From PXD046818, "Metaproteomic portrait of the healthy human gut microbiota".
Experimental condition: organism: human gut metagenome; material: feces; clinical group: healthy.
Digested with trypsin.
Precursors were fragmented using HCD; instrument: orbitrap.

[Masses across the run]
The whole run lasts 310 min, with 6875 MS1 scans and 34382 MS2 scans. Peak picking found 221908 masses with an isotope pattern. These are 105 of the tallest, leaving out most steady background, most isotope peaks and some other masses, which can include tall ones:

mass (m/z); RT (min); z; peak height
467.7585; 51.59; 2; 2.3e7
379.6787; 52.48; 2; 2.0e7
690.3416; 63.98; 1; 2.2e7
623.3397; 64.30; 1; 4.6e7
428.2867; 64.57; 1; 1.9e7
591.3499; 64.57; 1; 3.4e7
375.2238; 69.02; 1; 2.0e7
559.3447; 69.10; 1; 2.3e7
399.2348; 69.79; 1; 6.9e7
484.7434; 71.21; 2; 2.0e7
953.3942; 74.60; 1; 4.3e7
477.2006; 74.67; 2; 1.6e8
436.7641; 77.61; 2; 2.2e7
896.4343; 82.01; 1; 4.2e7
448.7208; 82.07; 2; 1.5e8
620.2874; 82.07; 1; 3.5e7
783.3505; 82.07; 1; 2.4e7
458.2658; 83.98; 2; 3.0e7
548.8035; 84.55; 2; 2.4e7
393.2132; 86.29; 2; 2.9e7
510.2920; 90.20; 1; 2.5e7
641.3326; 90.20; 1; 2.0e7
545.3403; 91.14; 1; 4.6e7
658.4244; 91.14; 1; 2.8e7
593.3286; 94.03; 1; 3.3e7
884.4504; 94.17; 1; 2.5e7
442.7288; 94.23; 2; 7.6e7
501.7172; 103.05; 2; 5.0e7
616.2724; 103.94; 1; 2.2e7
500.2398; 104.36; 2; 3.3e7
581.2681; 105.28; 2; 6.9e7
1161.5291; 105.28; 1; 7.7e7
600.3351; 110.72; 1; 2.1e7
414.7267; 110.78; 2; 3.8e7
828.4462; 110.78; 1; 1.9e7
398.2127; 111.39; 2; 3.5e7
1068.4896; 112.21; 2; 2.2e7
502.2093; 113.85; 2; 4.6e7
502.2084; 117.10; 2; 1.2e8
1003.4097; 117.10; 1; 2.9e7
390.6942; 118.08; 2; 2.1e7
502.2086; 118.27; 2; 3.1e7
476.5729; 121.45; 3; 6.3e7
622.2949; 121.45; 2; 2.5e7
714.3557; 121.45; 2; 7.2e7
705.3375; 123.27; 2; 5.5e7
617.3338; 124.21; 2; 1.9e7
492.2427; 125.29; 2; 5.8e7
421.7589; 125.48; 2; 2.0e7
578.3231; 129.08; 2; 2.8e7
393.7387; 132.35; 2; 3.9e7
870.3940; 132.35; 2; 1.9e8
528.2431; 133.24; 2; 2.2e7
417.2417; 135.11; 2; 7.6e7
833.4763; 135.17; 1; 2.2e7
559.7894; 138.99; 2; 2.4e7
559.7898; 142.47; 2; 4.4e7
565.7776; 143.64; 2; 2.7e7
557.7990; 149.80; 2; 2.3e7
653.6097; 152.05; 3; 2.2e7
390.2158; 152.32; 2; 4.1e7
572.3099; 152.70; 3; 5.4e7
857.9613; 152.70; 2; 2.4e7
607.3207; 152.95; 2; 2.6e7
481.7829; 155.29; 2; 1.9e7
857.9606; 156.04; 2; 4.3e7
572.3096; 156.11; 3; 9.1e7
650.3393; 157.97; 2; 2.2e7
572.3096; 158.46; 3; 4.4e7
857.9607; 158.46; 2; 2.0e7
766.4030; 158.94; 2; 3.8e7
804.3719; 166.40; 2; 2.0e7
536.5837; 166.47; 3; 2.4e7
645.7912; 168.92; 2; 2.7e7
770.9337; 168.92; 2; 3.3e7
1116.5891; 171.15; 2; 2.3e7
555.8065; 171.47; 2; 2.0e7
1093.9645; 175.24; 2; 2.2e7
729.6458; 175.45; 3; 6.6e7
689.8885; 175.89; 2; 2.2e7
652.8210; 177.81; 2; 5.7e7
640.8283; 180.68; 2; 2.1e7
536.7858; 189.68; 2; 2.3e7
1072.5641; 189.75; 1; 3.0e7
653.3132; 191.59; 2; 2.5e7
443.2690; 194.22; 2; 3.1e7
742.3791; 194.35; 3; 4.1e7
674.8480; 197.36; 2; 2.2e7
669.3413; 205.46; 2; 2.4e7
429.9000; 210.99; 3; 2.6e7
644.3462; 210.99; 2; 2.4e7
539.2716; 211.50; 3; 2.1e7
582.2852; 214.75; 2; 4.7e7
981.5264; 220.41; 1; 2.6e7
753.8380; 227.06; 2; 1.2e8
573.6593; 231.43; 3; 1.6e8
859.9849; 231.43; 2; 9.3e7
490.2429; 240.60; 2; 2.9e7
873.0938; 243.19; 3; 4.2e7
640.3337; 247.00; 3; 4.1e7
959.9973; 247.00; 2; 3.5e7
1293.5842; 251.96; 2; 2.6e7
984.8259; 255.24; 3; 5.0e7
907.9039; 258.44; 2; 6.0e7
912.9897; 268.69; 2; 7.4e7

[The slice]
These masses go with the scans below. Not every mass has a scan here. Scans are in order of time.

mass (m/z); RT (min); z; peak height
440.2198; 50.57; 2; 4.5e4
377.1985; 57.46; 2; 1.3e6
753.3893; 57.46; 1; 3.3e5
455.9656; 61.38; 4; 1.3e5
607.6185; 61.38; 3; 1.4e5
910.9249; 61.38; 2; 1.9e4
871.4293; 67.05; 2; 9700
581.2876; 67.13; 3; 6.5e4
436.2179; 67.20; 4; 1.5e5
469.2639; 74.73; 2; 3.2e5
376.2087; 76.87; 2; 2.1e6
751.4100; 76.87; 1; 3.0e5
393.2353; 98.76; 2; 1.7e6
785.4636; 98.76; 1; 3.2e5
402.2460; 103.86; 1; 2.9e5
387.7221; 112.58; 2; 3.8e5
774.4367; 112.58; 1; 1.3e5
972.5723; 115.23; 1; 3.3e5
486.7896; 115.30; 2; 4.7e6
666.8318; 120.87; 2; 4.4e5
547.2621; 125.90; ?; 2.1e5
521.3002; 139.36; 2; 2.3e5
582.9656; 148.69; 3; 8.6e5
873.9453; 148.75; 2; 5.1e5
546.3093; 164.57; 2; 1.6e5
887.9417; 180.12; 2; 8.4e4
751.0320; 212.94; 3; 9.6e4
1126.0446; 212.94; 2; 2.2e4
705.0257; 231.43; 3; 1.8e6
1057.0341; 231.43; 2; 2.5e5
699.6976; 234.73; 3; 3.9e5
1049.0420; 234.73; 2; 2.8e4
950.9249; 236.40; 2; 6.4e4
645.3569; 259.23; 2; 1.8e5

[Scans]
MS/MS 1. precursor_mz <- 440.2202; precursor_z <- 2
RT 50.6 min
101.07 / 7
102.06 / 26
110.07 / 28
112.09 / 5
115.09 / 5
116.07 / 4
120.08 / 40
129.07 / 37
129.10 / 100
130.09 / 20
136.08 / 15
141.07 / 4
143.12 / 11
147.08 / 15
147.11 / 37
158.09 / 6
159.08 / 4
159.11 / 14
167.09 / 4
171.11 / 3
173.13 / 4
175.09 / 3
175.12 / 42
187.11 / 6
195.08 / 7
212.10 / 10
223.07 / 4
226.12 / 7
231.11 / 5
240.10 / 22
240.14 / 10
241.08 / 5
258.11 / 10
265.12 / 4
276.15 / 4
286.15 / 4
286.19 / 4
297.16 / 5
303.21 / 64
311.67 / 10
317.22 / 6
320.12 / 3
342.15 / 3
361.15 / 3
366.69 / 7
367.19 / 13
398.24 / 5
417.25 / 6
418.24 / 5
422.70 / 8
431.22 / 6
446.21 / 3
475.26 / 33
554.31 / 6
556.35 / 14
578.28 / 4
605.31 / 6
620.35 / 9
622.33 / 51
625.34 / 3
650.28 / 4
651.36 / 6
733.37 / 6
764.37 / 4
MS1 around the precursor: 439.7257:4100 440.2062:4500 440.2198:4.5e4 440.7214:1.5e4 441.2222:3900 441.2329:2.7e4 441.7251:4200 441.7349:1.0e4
Assigned peaks: y1 +R = 175.12 | y2 +K = 303.21 | y3 +D = 418.24 | y4 +G = 475.26 | y5 +F = 622.33 | y5(2+) = 311.67 | b2 +EQ = 258.11 | y1-NH3 = 158.09 | y2-NH3 = 286.19 | y5-NH3 = 605.31 | y6-NH3 = 733.37 | y6-H2O(2+) = 366.69 | y6-NH3(2+) = 367.19 | b2-H2O = 240.10 | b2-NH3 = 241.08 | a1 = 102.06 | precursor-H2O(2+) = 431.22 | internal FGD = 320.12 | Q immonium = 101.07 | R-NH3 immonium = 112.09 | F immonium = 120.08
Best candidate: EQFGDKR
Conf.: confident, 98%

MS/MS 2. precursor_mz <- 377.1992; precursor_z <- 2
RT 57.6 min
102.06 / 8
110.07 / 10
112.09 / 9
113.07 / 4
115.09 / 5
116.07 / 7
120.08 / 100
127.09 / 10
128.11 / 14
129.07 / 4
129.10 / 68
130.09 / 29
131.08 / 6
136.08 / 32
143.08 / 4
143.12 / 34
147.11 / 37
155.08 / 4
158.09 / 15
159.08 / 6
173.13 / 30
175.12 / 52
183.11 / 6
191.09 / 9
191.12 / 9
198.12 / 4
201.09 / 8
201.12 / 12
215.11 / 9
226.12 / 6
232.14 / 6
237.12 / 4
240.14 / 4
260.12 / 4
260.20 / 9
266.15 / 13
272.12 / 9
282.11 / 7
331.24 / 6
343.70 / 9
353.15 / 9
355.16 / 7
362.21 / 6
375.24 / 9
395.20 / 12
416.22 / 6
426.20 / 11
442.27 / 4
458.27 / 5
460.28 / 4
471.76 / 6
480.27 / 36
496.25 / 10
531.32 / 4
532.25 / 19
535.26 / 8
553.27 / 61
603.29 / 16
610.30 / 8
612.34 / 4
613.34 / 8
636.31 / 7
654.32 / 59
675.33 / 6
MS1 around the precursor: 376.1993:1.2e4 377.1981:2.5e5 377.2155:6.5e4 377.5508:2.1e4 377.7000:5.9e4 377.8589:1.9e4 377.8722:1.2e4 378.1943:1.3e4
Assigned peaks: y1 +R = 175.12 | y2 +G = 232.14 | y3 +Y = 395.20 | y4 +T = 496.25 | y5 +G = 553.27 | y6 +T = 654.32 | b2 +VT = 201.12 | y1-NH3 = 158.09 | y2-NH3 = 215.11 | y5-H2O = 535.26 | y6-H2O = 636.31 | b2-H2O = 183.11 | b3-H2O = 240.14 | a2 = 173.13 | internal TGT = 260.12 | R-NH3 immonium = 112.09 | Y immonium = 136.08
Best candidate: VTGTYGR
Conf.: confident, 99%

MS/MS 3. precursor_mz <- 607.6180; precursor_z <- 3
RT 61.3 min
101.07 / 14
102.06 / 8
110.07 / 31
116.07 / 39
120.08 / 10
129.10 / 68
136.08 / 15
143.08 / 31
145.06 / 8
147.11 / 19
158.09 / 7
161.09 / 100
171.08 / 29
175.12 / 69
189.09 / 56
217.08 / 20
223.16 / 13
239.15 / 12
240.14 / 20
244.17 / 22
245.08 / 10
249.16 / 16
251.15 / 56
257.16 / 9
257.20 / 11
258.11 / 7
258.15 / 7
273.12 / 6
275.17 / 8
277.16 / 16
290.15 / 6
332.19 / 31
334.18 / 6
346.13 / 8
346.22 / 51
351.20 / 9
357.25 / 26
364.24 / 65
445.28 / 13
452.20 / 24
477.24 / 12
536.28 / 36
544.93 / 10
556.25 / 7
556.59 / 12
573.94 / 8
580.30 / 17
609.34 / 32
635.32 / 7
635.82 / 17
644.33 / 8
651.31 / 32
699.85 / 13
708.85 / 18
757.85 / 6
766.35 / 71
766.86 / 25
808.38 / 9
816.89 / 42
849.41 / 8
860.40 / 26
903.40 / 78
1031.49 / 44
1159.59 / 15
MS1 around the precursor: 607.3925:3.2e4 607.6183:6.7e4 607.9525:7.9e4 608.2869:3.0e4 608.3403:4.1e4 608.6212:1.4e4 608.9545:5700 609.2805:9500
Assigned peaks: y1 +R = 175.12 | y2 +D = 290.15 | y4 +FV = 536.28 | y5 +D = 651.31 | y7 +HD = 903.40 | y7(2+) = 452.20 | y8 +K = 1031.49 | y9 +K = 1159.59 | y9(2+) = 580.30 | y10(2+) +Q = 644.33 | y11(2+) +E = 708.85 | y13(2+) +TD = 816.89 | y13(3+) = 544.93 | y14(2+) +S = 860.40 | y14(3+) = 573.94 | b2 +TS = 189.09 | y1-NH3 = 158.09 | y2-NH3 = 273.12 | y10-H2O(2+) = 635.32 | y10-NH3(2+) = 635.82 | y11-H2O(2+) = 699.85 | y13-NH3(2+) = 808.38 | b2-H2O = 171.08 | b13-NH3(2+) = 757.85 | a2 = 161.09 | internal TD = 217.08 | internal DE = 245.08 | internal QK = 257.16 | internal KK = 257.20 | internal EQ = 258.11 | internal TDE = 346.13 | Q immonium = 101.07 | E immonium = 102.06 | H immonium = 110.07 | F immonium = 120.08
Best candidate: TSTDEQKKHDDFVDR
Conf.: confident, 99%

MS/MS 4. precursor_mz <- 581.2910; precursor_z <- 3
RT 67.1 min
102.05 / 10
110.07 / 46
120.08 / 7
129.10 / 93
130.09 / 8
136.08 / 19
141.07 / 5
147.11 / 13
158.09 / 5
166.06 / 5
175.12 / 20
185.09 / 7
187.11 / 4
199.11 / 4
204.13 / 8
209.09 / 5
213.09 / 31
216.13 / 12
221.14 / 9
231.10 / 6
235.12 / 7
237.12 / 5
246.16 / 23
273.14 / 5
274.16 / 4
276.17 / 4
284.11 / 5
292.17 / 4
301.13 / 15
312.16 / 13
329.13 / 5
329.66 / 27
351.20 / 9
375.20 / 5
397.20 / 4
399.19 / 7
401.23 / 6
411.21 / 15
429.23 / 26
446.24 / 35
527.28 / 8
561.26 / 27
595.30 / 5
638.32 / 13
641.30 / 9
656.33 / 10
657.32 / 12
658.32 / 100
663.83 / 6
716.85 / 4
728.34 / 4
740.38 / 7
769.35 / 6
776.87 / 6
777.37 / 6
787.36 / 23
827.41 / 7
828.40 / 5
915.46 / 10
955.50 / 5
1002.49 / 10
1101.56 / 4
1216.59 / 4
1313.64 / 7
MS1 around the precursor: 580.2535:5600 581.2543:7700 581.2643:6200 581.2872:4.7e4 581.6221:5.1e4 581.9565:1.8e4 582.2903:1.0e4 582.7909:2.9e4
Assigned peaks: y1 +R = 175.12 | y2 +A = 246.16 | y3 +E = 375.20 | y4 +A = 446.24 | y5 +D = 561.26 | y6 +P = 658.32 | y6(2+) = 329.66 | y7 +E = 787.36 | y8 +K = 915.46 | y9 +S = 1002.49 | y10 +V = 1101.56 | y11 +D = 1216.59 | y12 +P = 1313.64 | y12(2+) = 657.32 | b2 +KY = 292.17 | b3 +H = 429.23 | b5 +PD = 641.30 | b6 +V = 740.38 | b7 +S = 827.41 | b8 +K = 955.50 | y1-NH3 = 158.09 | y7-H2O = 769.35 | y13-H2O(2+) = 716.85 | b2-H2O = 274.16 | b3-H2O = 411.21 | a3 = 401.23 | internal PD-CO = 185.09 | internal VS = 187.11 | internal PD = 213.09 | internal SK = 216.13 | internal HP = 235.12 | internal YH-CO = 273.14 | internal YH = 301.13 | internal PDV = 312.16 | internal PDVS = 399.19 | internal PDVSK = 527.28 | internal PDVSKE = 656.33 | E immonium = 102.05 | H immonium = 110.07 | Y immonium = 136.08
Best candidate: KYHPDVSKEPDAEAR
Conf.: confident, 99%

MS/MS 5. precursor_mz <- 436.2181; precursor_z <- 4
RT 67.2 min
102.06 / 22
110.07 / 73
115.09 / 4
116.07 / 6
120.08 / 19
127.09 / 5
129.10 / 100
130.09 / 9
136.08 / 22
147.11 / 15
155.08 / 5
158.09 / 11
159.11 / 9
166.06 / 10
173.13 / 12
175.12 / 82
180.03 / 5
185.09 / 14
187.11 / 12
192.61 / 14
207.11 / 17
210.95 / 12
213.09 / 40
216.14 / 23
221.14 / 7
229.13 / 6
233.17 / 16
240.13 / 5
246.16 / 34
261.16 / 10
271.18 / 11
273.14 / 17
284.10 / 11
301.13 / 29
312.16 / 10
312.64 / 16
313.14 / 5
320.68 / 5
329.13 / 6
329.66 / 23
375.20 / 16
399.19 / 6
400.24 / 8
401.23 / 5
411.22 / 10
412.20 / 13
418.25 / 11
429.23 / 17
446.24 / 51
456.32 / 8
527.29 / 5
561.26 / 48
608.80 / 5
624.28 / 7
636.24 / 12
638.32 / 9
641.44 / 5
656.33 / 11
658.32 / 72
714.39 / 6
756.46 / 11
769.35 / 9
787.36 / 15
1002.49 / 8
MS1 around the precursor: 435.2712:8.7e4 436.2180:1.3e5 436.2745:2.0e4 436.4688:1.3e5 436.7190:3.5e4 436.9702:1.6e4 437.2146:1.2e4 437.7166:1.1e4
Same neutral mass as scan 4, at another charge and at about the same time. Recurring here: scan 4's y2, y3, y4, y5, y6, y6(2+), y7 and y9.
Assigned peaks: y1 +R = 175.12 | y2 +A = 246.16 | y3 +E = 375.20 | y4 +A = 446.24 | y5 +D = 561.26 | y6 +P = 658.32 | y6(2+) = 329.66 | y7 +E = 787.36 | y9 +SK = 1002.49 | y11(2+) +DV = 608.80 | b3 +KYH = 429.23 | y1-NH3 = 158.09 | y2-NH3 = 229.13 | y7-H2O = 769.35 | b3-H2O = 411.22 | b3-NH3 = 412.20 | b5-NH3 = 624.28 | b5-NH3(2+) = 312.64 | a3 = 401.23 | internal VS-CO = 159.11 | internal PD-CO = 185.09 | internal VS = 187.11 | internal PD = 213.09 | internal SK = 216.14 | internal YH-CO = 273.14 | internal YH = 301.13 | internal PDV = 312.16 | internal PDVS = 399.19 | internal PDVSK = 527.29 | internal PDVSKE = 656.33 | E immonium = 102.06 | H immonium = 110.07 | Y immonium = 136.08
Best candidate: KYHPDVSKEPDAEAR
Conf.: confident, 99%

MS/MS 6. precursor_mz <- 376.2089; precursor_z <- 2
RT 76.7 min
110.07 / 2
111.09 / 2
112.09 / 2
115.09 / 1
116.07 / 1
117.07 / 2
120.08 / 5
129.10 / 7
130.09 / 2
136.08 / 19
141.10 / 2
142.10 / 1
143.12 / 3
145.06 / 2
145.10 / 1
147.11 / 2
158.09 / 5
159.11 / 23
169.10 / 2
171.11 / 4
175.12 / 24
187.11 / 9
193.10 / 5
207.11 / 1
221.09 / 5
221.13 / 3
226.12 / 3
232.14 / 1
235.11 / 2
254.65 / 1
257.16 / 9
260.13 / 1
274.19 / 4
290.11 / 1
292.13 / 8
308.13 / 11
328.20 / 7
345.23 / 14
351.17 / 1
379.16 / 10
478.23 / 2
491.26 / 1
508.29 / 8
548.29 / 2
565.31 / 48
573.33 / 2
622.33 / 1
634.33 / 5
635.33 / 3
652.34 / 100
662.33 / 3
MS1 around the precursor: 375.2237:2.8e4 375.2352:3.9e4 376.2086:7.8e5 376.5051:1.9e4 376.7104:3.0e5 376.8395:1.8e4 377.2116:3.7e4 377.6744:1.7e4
Assigned peaks: y1 +R = 175.12 | y2 +V = 274.19 | y3 +A = 345.23 | y4 +Y = 508.29 | y4(2+) = 254.65 | y5 +G = 565.31 | y6 +S = 652.34 | b2 +VS = 187.11 | b5 +GYA = 478.23 | y1-NH3 = 158.09 | y2-NH3 = 257.16 | y3-NH3 = 328.20 | y4-NH3 = 491.26 | y5-NH3 = 548.29 | y6-H2O = 634.33 | b2-H2O = 169.10 | b3-H2O = 226.12 | a2 = 159.11 | internal SG-CO = 117.07 | internal AV-CO = 143.12 | internal SG = 145.06 | internal AV = 171.11 | internal GY-CO = 193.10 | internal YA-CO = 207.11 | internal GY = 221.09 | internal YA = 235.11 | internal SGY-H2O = 290.11 | internal GYA = 292.13 | internal SGY = 308.13 | internal SGYA = 379.16 | R-NH3 immonium = 112.09 | Y immonium = 136.08
Best candidate: VSGYAVR
Conf.: confident, 99%

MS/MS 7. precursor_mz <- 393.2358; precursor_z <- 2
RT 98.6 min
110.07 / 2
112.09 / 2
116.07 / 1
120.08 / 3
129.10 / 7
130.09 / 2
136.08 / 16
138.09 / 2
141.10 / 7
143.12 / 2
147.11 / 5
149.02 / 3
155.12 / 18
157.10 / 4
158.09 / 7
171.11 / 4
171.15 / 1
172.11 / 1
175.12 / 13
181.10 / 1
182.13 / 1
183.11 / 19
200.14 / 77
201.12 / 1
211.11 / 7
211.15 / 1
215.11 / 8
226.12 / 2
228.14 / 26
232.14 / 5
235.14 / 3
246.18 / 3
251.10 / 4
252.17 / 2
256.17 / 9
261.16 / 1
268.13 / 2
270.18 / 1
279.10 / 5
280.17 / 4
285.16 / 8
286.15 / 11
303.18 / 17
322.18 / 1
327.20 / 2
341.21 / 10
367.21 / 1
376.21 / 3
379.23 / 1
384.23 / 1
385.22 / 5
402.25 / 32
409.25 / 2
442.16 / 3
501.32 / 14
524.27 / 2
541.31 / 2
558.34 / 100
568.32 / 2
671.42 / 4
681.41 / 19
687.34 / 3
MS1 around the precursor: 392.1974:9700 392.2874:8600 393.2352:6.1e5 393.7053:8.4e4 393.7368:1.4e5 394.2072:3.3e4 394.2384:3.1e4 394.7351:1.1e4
Assigned peaks: y1 +R = 175.12 | y2 +G = 232.14 | y3 +A = 303.18 | y4 +V = 402.25 | y5 +V = 501.32 | y6 +G = 558.34 | y7 +L = 671.42 | b2 +NL = 228.14 | b3 +G = 285.16 | b4 +V = 384.23 | y1-NH3 = 158.09 | y2-NH3 = 215.11 | y3-NH3 = 286.15 | y4-NH3 = 385.22 | y6-NH3 = 541.31 | b2-NH3 = 211.11 | b3-NH3 = 268.13 | a2 = 200.14 | internal GV-CO = 129.10 | internal LG-CO = 143.12 | internal GV = 157.10 | internal LG = 171.11 | internal GVV = 256.17 | internal LGV = 270.18 | internal GVVA = 327.20 | R-NH3 immonium = 112.09
Best candidate: NLGVVAGR
Conf.: confident, 99%

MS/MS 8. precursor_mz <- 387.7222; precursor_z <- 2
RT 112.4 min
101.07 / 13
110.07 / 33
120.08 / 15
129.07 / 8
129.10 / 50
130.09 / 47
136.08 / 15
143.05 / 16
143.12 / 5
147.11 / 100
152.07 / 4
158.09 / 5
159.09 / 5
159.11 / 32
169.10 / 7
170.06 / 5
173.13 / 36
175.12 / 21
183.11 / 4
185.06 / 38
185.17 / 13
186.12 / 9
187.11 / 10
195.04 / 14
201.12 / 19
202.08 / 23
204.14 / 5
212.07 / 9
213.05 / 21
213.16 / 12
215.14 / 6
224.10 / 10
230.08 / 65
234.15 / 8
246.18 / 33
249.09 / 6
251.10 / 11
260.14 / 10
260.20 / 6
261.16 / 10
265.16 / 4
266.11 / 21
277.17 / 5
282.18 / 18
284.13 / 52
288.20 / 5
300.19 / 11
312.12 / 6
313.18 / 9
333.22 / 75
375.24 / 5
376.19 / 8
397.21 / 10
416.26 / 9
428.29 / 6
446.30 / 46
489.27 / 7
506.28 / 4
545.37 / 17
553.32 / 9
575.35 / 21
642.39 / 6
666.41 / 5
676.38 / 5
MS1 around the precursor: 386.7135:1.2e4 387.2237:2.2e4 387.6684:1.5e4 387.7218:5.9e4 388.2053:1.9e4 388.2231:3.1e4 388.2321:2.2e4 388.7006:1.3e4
Assigned peaks: y1 +K = 147.11 | y2 +V = 246.18 | y3 +S = 333.22 | y4 +L = 446.30 | y5 +V = 545.37 | b2 +DN = 230.08 | y1-H2O = 129.10 | y1-NH3 = 130.09 | y4-H2O = 428.29 | y4-NH3(2+) = 215.14 | y6-NH3 = 642.39 | b2-H2O = 212.07 | b2-NH3 = 213.05 | b3-NH3 = 312.12 | a2 = 202.08 | internal SV-CO = 159.11 | internal SV-H2O = 169.10 | internal LS-CO = 173.13 | internal LS-H2O = 183.11 | internal VL-CO = 185.17 | internal SV = 187.11 | internal LS = 201.12 | internal VL = 213.16 | internal VLS-H2O = 282.18 | internal VLS = 300.19
Best candidate: DNVLSVK
Conf.: confident, 99%

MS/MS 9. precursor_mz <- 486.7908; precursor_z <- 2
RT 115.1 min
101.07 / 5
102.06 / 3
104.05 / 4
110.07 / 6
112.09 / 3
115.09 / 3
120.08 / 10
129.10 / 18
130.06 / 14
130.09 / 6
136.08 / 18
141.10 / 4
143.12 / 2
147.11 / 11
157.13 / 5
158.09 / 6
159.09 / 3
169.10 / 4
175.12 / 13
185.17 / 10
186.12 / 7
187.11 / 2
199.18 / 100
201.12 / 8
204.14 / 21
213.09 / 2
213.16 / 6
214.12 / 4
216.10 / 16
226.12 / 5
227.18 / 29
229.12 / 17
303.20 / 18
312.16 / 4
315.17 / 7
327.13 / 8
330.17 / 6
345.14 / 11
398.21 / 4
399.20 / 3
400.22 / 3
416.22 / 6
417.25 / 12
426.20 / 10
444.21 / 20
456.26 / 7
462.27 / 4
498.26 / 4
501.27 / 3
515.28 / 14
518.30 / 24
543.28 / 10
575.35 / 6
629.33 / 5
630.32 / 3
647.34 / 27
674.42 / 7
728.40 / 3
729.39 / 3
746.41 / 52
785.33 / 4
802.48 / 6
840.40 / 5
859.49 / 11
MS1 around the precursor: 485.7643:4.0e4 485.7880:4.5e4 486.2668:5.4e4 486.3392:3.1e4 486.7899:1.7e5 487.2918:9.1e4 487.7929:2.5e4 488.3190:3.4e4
Assigned peaks: y1 +K = 147.11 | y2 +G = 204.14 | y3 +V = 303.20 | y4 +N = 417.25 | y5 +T = 518.30 | y6 +E = 647.34 | y7 +V = 746.41 | y8 +I = 859.49 | b2 +II = 227.18 | y1-H2O = 129.10 | y1-NH3 = 130.09 | y2-H2O = 186.12 | y2-NH3 = 187.11 | y4-NH3 = 400.22 | y6-H2O = 629.33 | y6-NH3 = 630.32 | y6-H2O(2+) = 315.17 | y7-H2O = 728.40 | a2 = 199.18 | internal IV-CO = 185.17 | internal VE-CO = 201.12 | internal IV = 213.16 | internal NV = 214.12 | internal TN = 216.10 | internal VE = 229.12 | internal VET-H2O = 312.16 | internal ETN-H2O = 327.13 | internal VET = 330.17 | internal ETN = 345.14 | internal VETN = 444.21 | E immonium = 102.06
Best candidate: IIVETNVGK
Conf.: confident, 99%

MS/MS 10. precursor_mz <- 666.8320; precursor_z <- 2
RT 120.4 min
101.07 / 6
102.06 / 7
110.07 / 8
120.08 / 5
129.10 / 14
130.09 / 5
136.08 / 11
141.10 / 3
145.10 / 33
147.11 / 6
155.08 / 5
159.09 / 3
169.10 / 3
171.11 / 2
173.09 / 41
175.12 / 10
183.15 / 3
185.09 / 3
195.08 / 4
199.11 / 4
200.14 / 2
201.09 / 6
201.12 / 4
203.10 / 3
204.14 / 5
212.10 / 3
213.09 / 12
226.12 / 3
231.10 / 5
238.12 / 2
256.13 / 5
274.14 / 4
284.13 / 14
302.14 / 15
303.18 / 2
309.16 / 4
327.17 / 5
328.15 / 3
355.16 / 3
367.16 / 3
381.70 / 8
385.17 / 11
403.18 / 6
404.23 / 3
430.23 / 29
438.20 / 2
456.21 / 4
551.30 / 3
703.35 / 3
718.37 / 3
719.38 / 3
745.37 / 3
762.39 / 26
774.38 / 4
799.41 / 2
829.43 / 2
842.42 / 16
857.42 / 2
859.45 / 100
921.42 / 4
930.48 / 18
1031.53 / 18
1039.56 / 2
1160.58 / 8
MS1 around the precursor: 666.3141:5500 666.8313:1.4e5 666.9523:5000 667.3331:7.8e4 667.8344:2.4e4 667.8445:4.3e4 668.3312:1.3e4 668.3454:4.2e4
Assigned peaks: y1 +R = 175.12 | y2 +Q = 303.18 | y3 +T = 404.23 | y4 +F = 551.30 | y6 +PN = 762.39 | y6(2+) = 381.70 | y7 +P = 859.45 | y7(2+) = 430.23 | y8 +A = 930.48 | y9 +T = 1031.53 | y10 +E = 1160.58 | b2 +TA = 173.09 | b3 +E = 302.14 | b4 +T = 403.18 | y6-NH3 = 745.37 | y7-NH3 = 842.42 | b2-H2O = 155.08 | b3-H2O = 284.13 | b4-H2O = 385.17 | b5-H2O = 456.21 | a2 = 145.10 | a3 = 274.14 | internal AP-CO = 141.10 | internal AP = 169.10 | internal AE = 201.09 | internal ET-CO = 203.10 | internal PN = 212.10 | internal ET-H2O = 213.09 | internal ET = 231.10 | internal PPN = 309.16 | Q immonium = 101.07 | E immonium = 102.06 | F immonium = 120.08
Best candidate: TAETAPPNFTQR
Conf.: confident, 99%

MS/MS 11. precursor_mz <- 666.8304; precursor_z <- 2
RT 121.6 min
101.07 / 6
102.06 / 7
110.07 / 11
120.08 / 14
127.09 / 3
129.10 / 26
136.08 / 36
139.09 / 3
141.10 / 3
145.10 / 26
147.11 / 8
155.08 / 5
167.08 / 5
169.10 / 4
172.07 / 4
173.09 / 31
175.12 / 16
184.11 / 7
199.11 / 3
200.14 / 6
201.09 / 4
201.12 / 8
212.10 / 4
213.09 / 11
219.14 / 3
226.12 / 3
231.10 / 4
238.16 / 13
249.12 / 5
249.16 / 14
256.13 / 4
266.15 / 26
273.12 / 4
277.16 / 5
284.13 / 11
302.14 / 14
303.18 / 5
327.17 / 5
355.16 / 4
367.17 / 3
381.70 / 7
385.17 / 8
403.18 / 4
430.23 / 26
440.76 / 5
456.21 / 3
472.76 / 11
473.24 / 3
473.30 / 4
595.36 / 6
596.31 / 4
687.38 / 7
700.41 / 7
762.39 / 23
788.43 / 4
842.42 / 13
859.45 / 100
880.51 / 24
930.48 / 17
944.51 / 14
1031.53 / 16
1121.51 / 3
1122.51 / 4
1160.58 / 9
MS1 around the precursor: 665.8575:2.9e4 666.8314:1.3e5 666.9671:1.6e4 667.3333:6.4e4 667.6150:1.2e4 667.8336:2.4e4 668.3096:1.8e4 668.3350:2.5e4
The same precursor as scan 10. Recurring here: scan 10's y2, y6, y6(2+), y7, y7(2+), y8, y9 and y10.
Assigned peaks: y1 +R = 175.12 | y2 +Q = 303.18 | y6 = 762.39 | y6(2+) = 381.70 | y7 +P = 859.45 | y7(2+) = 430.23 | y8 +A = 930.48 | y9 +T = 1031.53 | y10 +E = 1160.58 | b2 +TA = 173.09 | b3 +E = 302.14 | b4 +T = 403.18 | y7-NH3 = 842.42 | b2-H2O = 155.08 | b3-H2O = 284.13 | b4-H2O = 385.17 | b5-H2O = 456.21 | a2 = 145.10 | internal AP-CO = 141.10 | internal AP = 169.10 | internal PN-CO = 184.11 | internal AE = 201.09 | internal PN = 212.10 | internal ET-H2O = 213.09 | internal ET = 231.10 | internal FT = 249.12 | internal APP = 266.15 | Q immonium = 101.07 | E immonium = 102.06 | F immonium = 120.08
Best candidate: TAETAPPNFTQR
Conf.: confident, 99%

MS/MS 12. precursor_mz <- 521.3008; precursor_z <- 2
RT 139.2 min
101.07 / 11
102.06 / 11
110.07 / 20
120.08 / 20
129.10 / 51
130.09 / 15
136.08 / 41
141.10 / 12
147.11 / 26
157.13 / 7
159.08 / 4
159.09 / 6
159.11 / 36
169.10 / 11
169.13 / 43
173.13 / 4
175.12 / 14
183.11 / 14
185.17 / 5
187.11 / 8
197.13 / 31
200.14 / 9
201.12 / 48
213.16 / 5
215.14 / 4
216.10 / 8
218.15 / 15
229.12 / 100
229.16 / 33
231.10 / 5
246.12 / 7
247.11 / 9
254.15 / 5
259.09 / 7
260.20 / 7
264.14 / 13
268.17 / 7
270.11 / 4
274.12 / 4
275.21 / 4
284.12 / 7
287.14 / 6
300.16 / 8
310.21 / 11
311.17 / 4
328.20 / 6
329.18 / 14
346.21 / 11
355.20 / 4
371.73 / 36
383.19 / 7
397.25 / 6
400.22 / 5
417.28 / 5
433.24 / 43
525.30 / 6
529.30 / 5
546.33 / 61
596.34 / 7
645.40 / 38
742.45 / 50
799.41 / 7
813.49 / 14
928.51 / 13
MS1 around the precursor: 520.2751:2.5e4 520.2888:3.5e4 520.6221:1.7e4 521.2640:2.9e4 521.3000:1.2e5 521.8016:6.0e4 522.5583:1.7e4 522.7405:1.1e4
Assigned peaks: y1 +K = 147.11 | y2 +A = 218.15 | y3 +Q = 346.21 | y4 +S = 433.24 | y5 +L = 546.33 | y6 +V = 645.40 | y7 +P = 742.45 | y7(2+) = 371.73 | y8 +A = 813.49 | y9 +D = 928.51 | b2 +LD = 229.12 | b3 +A = 300.16 | y1-H2O = 129.10 | y1-NH3 = 130.09 | y2-H2O = 200.14 | y3-H2O = 328.20 | y3-NH3 = 329.18 | y5-NH3 = 529.30 | a2 = 201.12 | internal AP-CO = 141.10 | internal AP = 169.10 | internal PV-CO = 169.13 | internal VL-CO = 185.17 | internal PV = 197.13 | internal VL = 213.16 | internal SQ = 216.10 | internal APV = 268.17 | internal DAP = 284.12 | internal SQA = 287.14 | internal PVL = 310.21 | internal DAPV = 383.19 | internal PVLS = 397.25 | internal LSQA = 400.22 | internal PVLSQ = 525.30 | internal PVLSQA = 596.34 | Q immonium = 101.07
Best candidate: LDAPVLSQAK
Conf.: confident, 99%

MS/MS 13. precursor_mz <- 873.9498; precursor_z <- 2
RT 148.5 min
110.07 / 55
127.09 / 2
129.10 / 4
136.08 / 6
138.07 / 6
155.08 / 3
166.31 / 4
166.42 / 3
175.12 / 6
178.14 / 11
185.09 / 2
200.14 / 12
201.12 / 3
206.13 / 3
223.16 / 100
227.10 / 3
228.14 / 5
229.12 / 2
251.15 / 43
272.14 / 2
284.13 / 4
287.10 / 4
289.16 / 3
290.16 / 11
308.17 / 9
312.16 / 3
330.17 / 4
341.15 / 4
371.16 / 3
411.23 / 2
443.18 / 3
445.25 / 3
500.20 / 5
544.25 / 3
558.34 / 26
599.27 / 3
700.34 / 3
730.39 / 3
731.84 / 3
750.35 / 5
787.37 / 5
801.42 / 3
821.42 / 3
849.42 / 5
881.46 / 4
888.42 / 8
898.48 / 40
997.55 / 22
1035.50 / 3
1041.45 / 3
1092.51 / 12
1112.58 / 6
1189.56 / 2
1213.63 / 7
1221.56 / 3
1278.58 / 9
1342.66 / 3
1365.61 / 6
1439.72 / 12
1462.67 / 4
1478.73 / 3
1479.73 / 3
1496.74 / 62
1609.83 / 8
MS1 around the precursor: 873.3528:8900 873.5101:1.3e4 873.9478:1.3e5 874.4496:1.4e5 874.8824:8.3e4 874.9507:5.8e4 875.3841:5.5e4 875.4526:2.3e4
Assigned peaks: y1 +R = 175.12 | y3 +GG = 289.16 | y6 +IGV = 558.34 | y8 +GD = 730.39 | y9 +A = 801.42 | y10 +P = 898.48 | y11 +V = 997.55 | y12 +D = 1112.58 | y13 +T = 1213.63 | y14 +E = 1342.66 | y15 +P = 1439.72 | y16 +G = 1496.74 | y17 +I = 1609.83 | b2 +HI = 251.15 | b3 +G = 308.17 | b7 = 750.35 | b8 +V = 849.42 | b12 = 1189.56 | y3-NH3 = 272.14 | y10-NH3 = 881.46 | y16-H2O = 1478.73 | y16-NH3 = 1479.73 | b3-H2O = 290.16 | a2 = 223.16 | a8 = 821.42 | internal GP-CO = 127.09 | internal GP = 155.08 | internal DI-CO = 201.12 | internal PE = 227.10 | internal DI = 229.12 | internal GPE = 284.13 | internal DVP = 312.16 | internal PAGD = 341.15 | H immonium = 110.07
Best candidate: HIGPETDVPAGDIGVGGR
Conf.: probable, 90%

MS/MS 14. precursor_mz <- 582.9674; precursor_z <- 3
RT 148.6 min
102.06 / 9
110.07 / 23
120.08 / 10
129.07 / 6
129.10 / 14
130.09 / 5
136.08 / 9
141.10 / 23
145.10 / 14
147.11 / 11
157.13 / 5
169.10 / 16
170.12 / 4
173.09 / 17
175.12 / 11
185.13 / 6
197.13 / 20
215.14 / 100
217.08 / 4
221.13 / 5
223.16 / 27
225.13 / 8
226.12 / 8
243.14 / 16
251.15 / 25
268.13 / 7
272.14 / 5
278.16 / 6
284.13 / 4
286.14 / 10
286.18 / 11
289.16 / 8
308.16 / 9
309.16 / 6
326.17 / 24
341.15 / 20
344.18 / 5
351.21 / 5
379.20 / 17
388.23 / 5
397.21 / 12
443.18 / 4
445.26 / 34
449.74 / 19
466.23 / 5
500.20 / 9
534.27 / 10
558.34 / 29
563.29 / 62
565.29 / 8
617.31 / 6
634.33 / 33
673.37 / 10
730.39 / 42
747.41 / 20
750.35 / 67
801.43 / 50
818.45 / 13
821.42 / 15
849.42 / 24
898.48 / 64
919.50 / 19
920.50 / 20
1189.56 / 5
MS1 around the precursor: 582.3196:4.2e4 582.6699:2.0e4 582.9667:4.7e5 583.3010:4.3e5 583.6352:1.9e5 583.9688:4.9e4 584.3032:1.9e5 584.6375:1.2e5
The same neutral mass as scan 13, at another charge and at about the same time. The peaks in common include that scan's b8, b12, y1, y3, y6, y8, y9 and y10.
Assigned peaks: y1 +R = 175.12 | y3 +GG = 289.16 | y4 +V = 388.23 | y5 +G = 445.26 | y6 +I = 558.34 | y7 +D = 673.37 | y8 +G = 730.39 | y9 +A = 801.43 | y10 +P = 898.48 | y10(2+) = 449.74 | b2 +HI = 251.15 | b5 +GPE = 534.27 | b7 +TD = 750.35 | b8 +V = 849.42 | b12 = 1189.56 | y3-NH3 = 272.14 | b6-H2O = 617.31 | b6-H2O(2+) = 309.16 | a2 = 223.16 | a8 = 821.42 | internal AG = 129.07 | internal PA-CO = 141.10 | internal PA = 169.10 | internal VP = 197.13 | internal TD = 217.08 | internal PAG = 226.12 | internal GPE = 284.13 | internal GDI = 286.14 | internal PAGD = 341.15 | internal IGPE = 397.21 | internal PETD = 443.18 | E immonium = 102.06 | H immonium = 110.07
Best candidate: HIGPETDVPAGDIGVGGR
Conf.: confident, 99%

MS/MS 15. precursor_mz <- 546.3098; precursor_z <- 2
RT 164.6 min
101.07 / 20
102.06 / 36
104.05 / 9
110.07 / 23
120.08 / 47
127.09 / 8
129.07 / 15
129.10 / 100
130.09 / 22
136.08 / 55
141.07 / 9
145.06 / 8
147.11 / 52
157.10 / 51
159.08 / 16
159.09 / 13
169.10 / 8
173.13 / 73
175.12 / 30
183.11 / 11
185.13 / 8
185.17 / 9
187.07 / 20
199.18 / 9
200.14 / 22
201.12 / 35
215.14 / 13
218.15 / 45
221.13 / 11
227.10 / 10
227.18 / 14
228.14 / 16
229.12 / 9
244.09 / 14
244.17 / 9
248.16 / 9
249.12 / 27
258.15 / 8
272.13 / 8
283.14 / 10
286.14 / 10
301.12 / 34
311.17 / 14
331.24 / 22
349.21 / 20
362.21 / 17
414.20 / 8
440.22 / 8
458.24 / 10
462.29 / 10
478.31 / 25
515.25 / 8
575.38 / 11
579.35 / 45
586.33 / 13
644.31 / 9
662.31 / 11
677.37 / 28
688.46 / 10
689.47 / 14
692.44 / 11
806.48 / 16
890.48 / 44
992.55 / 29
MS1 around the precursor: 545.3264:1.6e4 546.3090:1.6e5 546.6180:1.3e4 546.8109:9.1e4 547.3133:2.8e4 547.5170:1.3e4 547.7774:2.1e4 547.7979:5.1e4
Assigned peaks: y1 +K = 147.11 | y2 +A = 218.15 | y3 +I = 331.24 | y4 +F = 478.31 | y5 +T = 579.35 | y6 +I = 692.44 | y7 +N = 806.48 | y9 +GE = 992.55 | b2 +VG = 157.10 | b3 +E = 286.14 | y1-NH3 = 130.09 | y2-H2O = 200.14 | y2-NH3 = 201.12 | a2 = 129.10 | a3 = 258.15 | internal GEN = 301.12 | internal ITF = 362.21 | internal GENI = 414.20 | E immonium = 102.06 | F immonium = 120.08
Best candidate: VGENITFIAK
Conf.: confident, 99%

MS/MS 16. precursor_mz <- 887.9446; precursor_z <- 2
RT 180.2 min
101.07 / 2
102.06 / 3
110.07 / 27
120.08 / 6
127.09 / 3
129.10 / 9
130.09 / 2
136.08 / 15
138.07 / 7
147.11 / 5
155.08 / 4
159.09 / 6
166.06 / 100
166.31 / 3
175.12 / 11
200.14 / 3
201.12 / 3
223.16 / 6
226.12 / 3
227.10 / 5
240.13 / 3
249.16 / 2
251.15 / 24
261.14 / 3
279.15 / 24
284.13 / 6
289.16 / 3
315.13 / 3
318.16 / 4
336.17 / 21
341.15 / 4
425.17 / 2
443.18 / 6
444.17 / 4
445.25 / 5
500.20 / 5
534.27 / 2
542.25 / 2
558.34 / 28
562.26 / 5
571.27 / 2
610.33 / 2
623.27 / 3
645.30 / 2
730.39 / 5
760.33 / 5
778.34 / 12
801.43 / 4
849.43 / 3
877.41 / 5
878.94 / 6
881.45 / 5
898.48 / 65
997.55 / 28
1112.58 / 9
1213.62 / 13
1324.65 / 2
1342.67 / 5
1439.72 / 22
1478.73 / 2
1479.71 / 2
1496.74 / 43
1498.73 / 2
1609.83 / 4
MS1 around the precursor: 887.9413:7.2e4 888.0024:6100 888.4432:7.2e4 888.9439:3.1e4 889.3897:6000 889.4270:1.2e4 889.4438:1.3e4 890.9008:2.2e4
Compared with scan 13, this peptide measures about 27.99 Da heavier. The peaks in common include that scan's y10, y11, y12, y13, y14, y15, y16 and y17. Moved by the same mass: that scan's b2 to 279.15, b3 to 336.17, b7 to 778.34, b8 to 877.41.
Assigned peaks: y1 +R = 175.12 | y3 +GG = 289.16 | y5 +GV = 445.25 | y6 +I = 558.34 | y8 +GD = 730.39 | y9 +A = 801.43 | y10 +P = 898.48 | y11 +V = 997.55 | y12 +D = 1112.58 | y13 +T = 1213.62 | y14 +E = 1342.67 | y15 +P = 1439.72 | y16 +G = 1496.74 | y17 +I = 1609.83 | b1 +[Formyl]-H = 166.06 | b2 +I = 279.15 | b3 +G = 336.17 | b5 +PE = 562.26 | b7 +TD = 778.34 | b8 +V = 877.41 | y10-NH3 = 881.45 | y14-H2O = 1324.65 | y16-H2O = 1478.73 | y16-NH3 = 1479.71 | b2-H2O = 261.14 | b3-H2O = 318.16 | b6-H2O = 645.30 | b7-H2O = 760.33 | a1 = 138.07 | a2 = 251.15 | a5 = 534.27 | precursor-H2O(2+) = 878.94 | internal GP-CO = 127.09 | internal GP = 155.08 | internal PAG = 226.12 | internal PE = 227.10 | internal GPE = 284.13 | internal PAGD = 341.15 | internal PETD = 443.18 | internal PETDV = 542.25 | E immonium = 102.06 | H immonium = 110.07
Best candidate: [Formyl]-HIGPETDVPAGDIGVGGR
Conf.: probable, 85%

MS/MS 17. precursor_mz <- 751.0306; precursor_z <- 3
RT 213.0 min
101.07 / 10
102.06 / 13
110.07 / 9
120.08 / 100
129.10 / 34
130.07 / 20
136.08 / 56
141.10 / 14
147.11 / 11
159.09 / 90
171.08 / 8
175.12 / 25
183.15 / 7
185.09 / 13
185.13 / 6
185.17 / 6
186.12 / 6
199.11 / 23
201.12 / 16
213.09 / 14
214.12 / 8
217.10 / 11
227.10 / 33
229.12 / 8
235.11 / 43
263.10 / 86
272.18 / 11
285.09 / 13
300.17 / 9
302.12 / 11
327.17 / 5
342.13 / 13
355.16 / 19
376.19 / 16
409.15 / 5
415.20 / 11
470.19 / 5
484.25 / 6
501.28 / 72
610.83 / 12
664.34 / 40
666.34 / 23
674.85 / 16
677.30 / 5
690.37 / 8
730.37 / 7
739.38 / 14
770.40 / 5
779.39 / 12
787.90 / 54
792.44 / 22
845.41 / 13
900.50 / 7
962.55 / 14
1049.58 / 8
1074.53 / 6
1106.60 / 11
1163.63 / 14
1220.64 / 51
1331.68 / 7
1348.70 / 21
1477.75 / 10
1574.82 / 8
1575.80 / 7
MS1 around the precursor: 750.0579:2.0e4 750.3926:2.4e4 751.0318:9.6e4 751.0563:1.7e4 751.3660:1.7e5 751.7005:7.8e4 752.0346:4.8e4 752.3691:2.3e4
Assigned peaks: y1 +R = 175.12 | y4 +PTQ = 501.28 | y5 +Y = 664.34 | y6 +K = 792.44 | y8 +GL = 962.55 | y9 +S = 1049.58 | y10 +G = 1106.60 | y11 +G = 1163.63 | y12 +G = 1220.64 | y12(2+) = 610.83 | y13 +Q = 1348.70 | y13(2+) = 674.85 | y14 +E = 1477.75 | y14(2+) = 739.38 | y15(2+) +P = 787.90 | y16(2+) +D = 845.41 | b2 +FD = 263.10 | b3 +L = 376.19 | b5 +WD = 677.30 | y4-NH3 = 484.25 | y13-NH3 = 1331.68 | y13-NH3(2+) = 666.34 | y14-H2O(2+) = 730.37 | y15-NH3(2+) = 779.39 | a2 = 235.11 | internal DP-CO = 185.09 | internal PT = 199.11 | internal DL-CO = 201.12 | internal DP = 213.09 | internal PE = 227.10 | internal DL = 229.12 | internal LW-CO = 272.18 | internal LW = 300.17 | internal WD = 302.12 | internal PTQ = 327.17 | internal DPE = 342.13 | internal PEQ = 355.16 | internal DLW = 415.20 | internal DPEQ = 470.19 | Q immonium = 101.07 | E immonium = 102.06 | F immonium = 120.08 | Y immonium = 136.08 | W immonium = 159.09
Best candidate: FDLWDPEQGGGSGLKYPTQR
Conf.: confident, 99%

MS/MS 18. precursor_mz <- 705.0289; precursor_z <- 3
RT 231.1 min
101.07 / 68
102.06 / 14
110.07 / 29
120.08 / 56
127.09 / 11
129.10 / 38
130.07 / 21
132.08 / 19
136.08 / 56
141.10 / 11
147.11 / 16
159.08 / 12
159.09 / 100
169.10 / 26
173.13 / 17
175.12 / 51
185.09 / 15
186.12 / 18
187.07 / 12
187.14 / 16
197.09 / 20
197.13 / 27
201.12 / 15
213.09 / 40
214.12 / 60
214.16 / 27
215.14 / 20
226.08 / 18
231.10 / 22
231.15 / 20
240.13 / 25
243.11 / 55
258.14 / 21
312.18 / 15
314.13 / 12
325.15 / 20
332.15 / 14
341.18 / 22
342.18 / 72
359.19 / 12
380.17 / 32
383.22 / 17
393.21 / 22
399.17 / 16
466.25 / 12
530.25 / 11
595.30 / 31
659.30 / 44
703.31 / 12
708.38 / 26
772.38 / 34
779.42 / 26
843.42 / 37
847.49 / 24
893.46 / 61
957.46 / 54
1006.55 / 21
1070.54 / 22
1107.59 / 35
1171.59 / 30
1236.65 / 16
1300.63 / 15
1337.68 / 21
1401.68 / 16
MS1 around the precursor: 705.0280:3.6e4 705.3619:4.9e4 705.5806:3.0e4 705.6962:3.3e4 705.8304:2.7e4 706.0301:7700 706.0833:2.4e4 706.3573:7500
Assigned peaks: y1 +R = 175.12 | y2 +H = 312.18 | y3 +A = 383.22 | y4 +M[Oxidation] = 530.25 | y5 +E = 659.30 | y6 +I = 772.38 | y7 +A = 843.42 | y8 +N = 957.46 | y9 +L = 1070.54 | y10 +T = 1171.59 | y11 +E = 1300.63 | y12 +T = 1401.68 | b2 +VN = 214.12 | b3 +Q = 342.18 | y4-CH4SO = 466.25 | y5-CH4SO = 595.30 | y6-CH4SO = 708.38 | y7-CH4SO = 779.42 | y8-CH4SO = 893.46 | y10-CH4SO = 1107.59 | y12-CH4SO = 1337.68 | b2-NH3 = 197.09 | b3-NH3 = 325.15 | a2 = 186.12 | internal IGS-H2O = 240.13 | internal IGS = 258.14 | internal TET-H2O = 314.13 | internal TET = 332.15 | internal GSLT = 359.19 | Q immonium = 101.07 | E immonium = 102.06 | H immonium = 110.07
Best candidate: VNQIGSLTETLNAIEM[Oxidation]AHR
Conf.: confident, 99%

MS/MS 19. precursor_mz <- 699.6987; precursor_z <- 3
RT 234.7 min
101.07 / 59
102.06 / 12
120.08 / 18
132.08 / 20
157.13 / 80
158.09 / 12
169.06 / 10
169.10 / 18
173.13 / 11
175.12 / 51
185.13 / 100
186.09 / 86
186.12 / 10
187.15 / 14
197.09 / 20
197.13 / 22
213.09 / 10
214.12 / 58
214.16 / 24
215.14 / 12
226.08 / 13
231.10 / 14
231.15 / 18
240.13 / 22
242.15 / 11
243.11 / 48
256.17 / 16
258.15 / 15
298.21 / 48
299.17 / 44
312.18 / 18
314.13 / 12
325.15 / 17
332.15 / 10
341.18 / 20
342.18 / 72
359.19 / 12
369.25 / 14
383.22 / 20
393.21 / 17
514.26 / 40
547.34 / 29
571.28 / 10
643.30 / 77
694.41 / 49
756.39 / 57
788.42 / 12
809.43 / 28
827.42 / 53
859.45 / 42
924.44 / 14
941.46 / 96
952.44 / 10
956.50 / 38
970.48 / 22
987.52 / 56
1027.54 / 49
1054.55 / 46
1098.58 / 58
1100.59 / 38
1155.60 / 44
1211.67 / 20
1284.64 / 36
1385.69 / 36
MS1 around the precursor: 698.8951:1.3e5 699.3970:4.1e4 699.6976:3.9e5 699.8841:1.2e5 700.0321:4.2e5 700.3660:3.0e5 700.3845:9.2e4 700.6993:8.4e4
Compared with scan 18, the neutral mass is about 15.99 Da lighter. Recurring here: scan 18's b2, b3, y1, y2 and y3. Moved by the same mass: that scan's y4 to 514.26, y5 to 643.30, y6 to 756.39, y7 to 827.42, y8 to 941.46.
Assigned peaks: y1 +R = 175.12 | y2 +H = 312.18 | y3 +A = 383.22 | y4 +M = 514.26 | y5 +E = 643.30 | y6 +I = 756.39 | y7 +A = 827.42 | y8 +N = 941.46 | y9 +L = 1054.55 | y10 +T = 1155.60 | y11 +E = 1284.64 | y12 +T = 1385.69 | b2 +VN = 214.12 | b3 +Q = 342.18 | y1-NH3 = 158.09 | y8-NH3 = 924.44 | b2-NH3 = 197.09 | b3-NH3 = 325.15 | a2 = 186.12 | internal IGS-H2O = 240.13 | internal IGS = 258.15 | internal TET-H2O = 314.13 | internal TET = 332.15 | internal GSLT = 359.19 | Q immonium = 101.07 | E immonium = 102.06
Best candidate: VNQIGSLTETLNAIEMAHR
Conf.: confident, 99%
Likely co-fragmented peptide: ANLLQAEIEELR/2 at m/z 699.89, with b2 = 186.09 | b3 = 299.17 | y6 = 788.42 | y7 = 859.45 | y8 = 987.52 | y9 = 1100.59

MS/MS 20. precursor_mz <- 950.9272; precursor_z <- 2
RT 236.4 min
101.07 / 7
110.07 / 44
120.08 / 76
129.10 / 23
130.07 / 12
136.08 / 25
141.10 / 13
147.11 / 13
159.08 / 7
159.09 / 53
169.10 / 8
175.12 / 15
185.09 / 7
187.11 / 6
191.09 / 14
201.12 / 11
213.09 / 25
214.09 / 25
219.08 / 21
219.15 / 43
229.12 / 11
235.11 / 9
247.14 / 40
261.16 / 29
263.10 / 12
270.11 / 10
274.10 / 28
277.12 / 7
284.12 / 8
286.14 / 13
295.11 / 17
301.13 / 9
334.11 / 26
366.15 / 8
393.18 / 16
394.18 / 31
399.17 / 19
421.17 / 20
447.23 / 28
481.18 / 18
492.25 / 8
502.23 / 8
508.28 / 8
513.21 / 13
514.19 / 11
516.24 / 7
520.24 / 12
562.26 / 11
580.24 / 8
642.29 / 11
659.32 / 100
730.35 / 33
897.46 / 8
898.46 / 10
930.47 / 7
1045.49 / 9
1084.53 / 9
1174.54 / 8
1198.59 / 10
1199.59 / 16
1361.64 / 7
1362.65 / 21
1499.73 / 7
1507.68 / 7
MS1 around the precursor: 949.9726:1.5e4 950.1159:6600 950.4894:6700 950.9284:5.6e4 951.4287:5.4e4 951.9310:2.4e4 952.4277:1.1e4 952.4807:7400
Assigned peaks: y1 +K = 147.11 | y2 +N = 261.16 | y3 +W = 447.23 | y4 +D = 562.26 | y5 +P = 659.32 | y6 +A = 730.35 | y8 +SL = 930.47 | y9 +D = 1045.49 | y10 +E = 1174.54 | y13 +ADF = 1507.68 | b2 +VF = 247.14 | b3 +M[Oxidation] = 394.18 | b5 +AD = 580.24 | y1-H2O = 129.10 | y5-NH3 = 642.29 | b5-CH4SO = 516.24 | a2 = 219.15 | internal AP-CO = 141.10 | internal AP = 169.10 | internal PD-CO = 185.09 | internal M[Oxidation]A-CO = 191.09 | internal SL = 201.12 | internal PD = 213.09 | internal M[Oxidation]A = 219.08 | internal DF-CO = 235.11 | internal DF = 263.10 | internal FE = 277.12 | internal APD = 284.12 | internal FM[Oxidation] = 295.11 | internal WN = 301.13 | internal M[Oxidation]AD = 334.11 | internal FM[Oxidation]A = 366.15 | internal PDW = 399.17 | internal FM[Oxidation]AD = 481.18 | internal PDWN = 513.21 | F immonium = 120.08 | W immonium = 159.09
Best candidate: VFM[Oxidation]ADFEDSLAPDWNK
Conf.: confident, 99%

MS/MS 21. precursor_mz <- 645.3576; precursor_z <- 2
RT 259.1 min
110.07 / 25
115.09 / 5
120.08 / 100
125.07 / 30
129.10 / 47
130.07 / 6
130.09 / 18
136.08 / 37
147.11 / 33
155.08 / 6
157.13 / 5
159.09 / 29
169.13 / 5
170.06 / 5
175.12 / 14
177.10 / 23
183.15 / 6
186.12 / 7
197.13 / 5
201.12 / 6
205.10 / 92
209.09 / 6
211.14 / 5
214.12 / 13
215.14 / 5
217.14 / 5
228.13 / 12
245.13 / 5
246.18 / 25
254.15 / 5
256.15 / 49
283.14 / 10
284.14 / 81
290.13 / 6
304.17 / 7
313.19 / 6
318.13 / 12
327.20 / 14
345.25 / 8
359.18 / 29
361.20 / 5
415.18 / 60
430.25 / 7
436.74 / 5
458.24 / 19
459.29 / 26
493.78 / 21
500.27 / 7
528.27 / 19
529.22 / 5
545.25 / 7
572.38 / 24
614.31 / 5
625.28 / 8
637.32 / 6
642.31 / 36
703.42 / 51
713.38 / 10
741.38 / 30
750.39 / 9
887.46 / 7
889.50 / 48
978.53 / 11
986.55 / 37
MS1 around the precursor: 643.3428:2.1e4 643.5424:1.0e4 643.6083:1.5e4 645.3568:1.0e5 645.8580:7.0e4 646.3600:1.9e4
Assigned peaks: y1 +K = 147.11 | y2 +V = 246.18 | y3 +V = 345.25 | y4 +N = 459.29 | y5 +I = 572.38 | y6 +M = 703.42 | y7 +W = 889.50 | y8 +P = 986.55 | y8(2+) = 493.78 | b2 +FG = 205.10 | b3 +V = 304.17 | y1-H2O = 129.10 | y1-NH3 = 130.09 | y7-NH3(2+) = 436.74 | a2 = 177.10 | internal VP-CO = 169.13 | internal NV-CO = 186.12 | internal VP = 197.13 | internal NV = 214.12 | internal MI-CO = 217.14 | internal IN = 228.13 | internal MI = 245.13 | internal GVP = 254.15 | internal PW-CO = 256.15 | internal PW = 284.14 | internal WM-CO = 290.13 | internal NVV = 313.19 | internal WM = 318.13 | internal INV = 327.20 | internal MIN = 359.18 | internal PWM = 415.18 | internal MINV = 458.24 | internal PWMI = 528.27 | internal WMIN = 545.25 | internal PWMIN = 642.31 | internal PWMINV = 741.38 | F immonium = 120.08 | W immonium = 159.09
Best candidate: FGVPWMINVVK
Conf.: confident, 99%

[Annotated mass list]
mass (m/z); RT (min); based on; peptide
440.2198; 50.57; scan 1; EQFGDKR
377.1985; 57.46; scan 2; VTGTYGR
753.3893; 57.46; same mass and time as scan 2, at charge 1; VTGTYGR
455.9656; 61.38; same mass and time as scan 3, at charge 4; TSTDEQKKHDDFVDR
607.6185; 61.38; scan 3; TSTDEQKKHDDFVDR
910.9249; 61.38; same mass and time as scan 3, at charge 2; TSTDEQKKHDDFVDR
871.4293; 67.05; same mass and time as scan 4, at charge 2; KYHPDVSKEPDAEAR
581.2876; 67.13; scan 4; KYHPDVSKEPDAEAR
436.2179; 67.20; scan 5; KYHPDVSKEPDAEAR
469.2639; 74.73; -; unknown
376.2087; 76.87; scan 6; VSGYAVR
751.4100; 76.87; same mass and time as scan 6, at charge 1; VSGYAVR
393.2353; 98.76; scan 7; NLGVVAGR
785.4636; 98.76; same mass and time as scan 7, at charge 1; NLGVVAGR
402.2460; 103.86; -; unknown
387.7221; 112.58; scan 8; DNVLSVK
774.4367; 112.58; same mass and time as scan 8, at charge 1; DNVLSVK
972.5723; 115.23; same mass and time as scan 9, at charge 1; IIVETNVGK
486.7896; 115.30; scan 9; IIVETNVGK
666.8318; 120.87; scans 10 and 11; TAETAPPNFTQR
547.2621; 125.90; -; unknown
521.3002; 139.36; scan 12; LDAPVLSQAK
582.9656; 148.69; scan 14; HIGPETDVPAGDIGVGGR
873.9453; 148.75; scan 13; HIGPETDVPAGDIGVGGR
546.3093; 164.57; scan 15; VGENITFIAK
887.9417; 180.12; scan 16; [Formyl]-HIGPETDVPAGDIGVGGR
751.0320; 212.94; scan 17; FDLWDPEQGGGSGLKYPTQR
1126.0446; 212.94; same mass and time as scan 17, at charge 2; FDLWDPEQGGGSGLKYPTQR
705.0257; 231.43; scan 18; VNQIGSLTETLNAIEM[Oxidation]AHR
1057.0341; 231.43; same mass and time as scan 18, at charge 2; VNQIGSLTETLNAIEM[Oxidation]AHR
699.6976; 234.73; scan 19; VNQIGSLTETLNAIEMAHR
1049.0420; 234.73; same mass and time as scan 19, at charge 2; VNQIGSLTETLNAIEMAHR
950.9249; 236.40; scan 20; VFM[Oxidation]ADFEDSLAPDWNK
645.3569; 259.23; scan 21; FGVPWMINVVK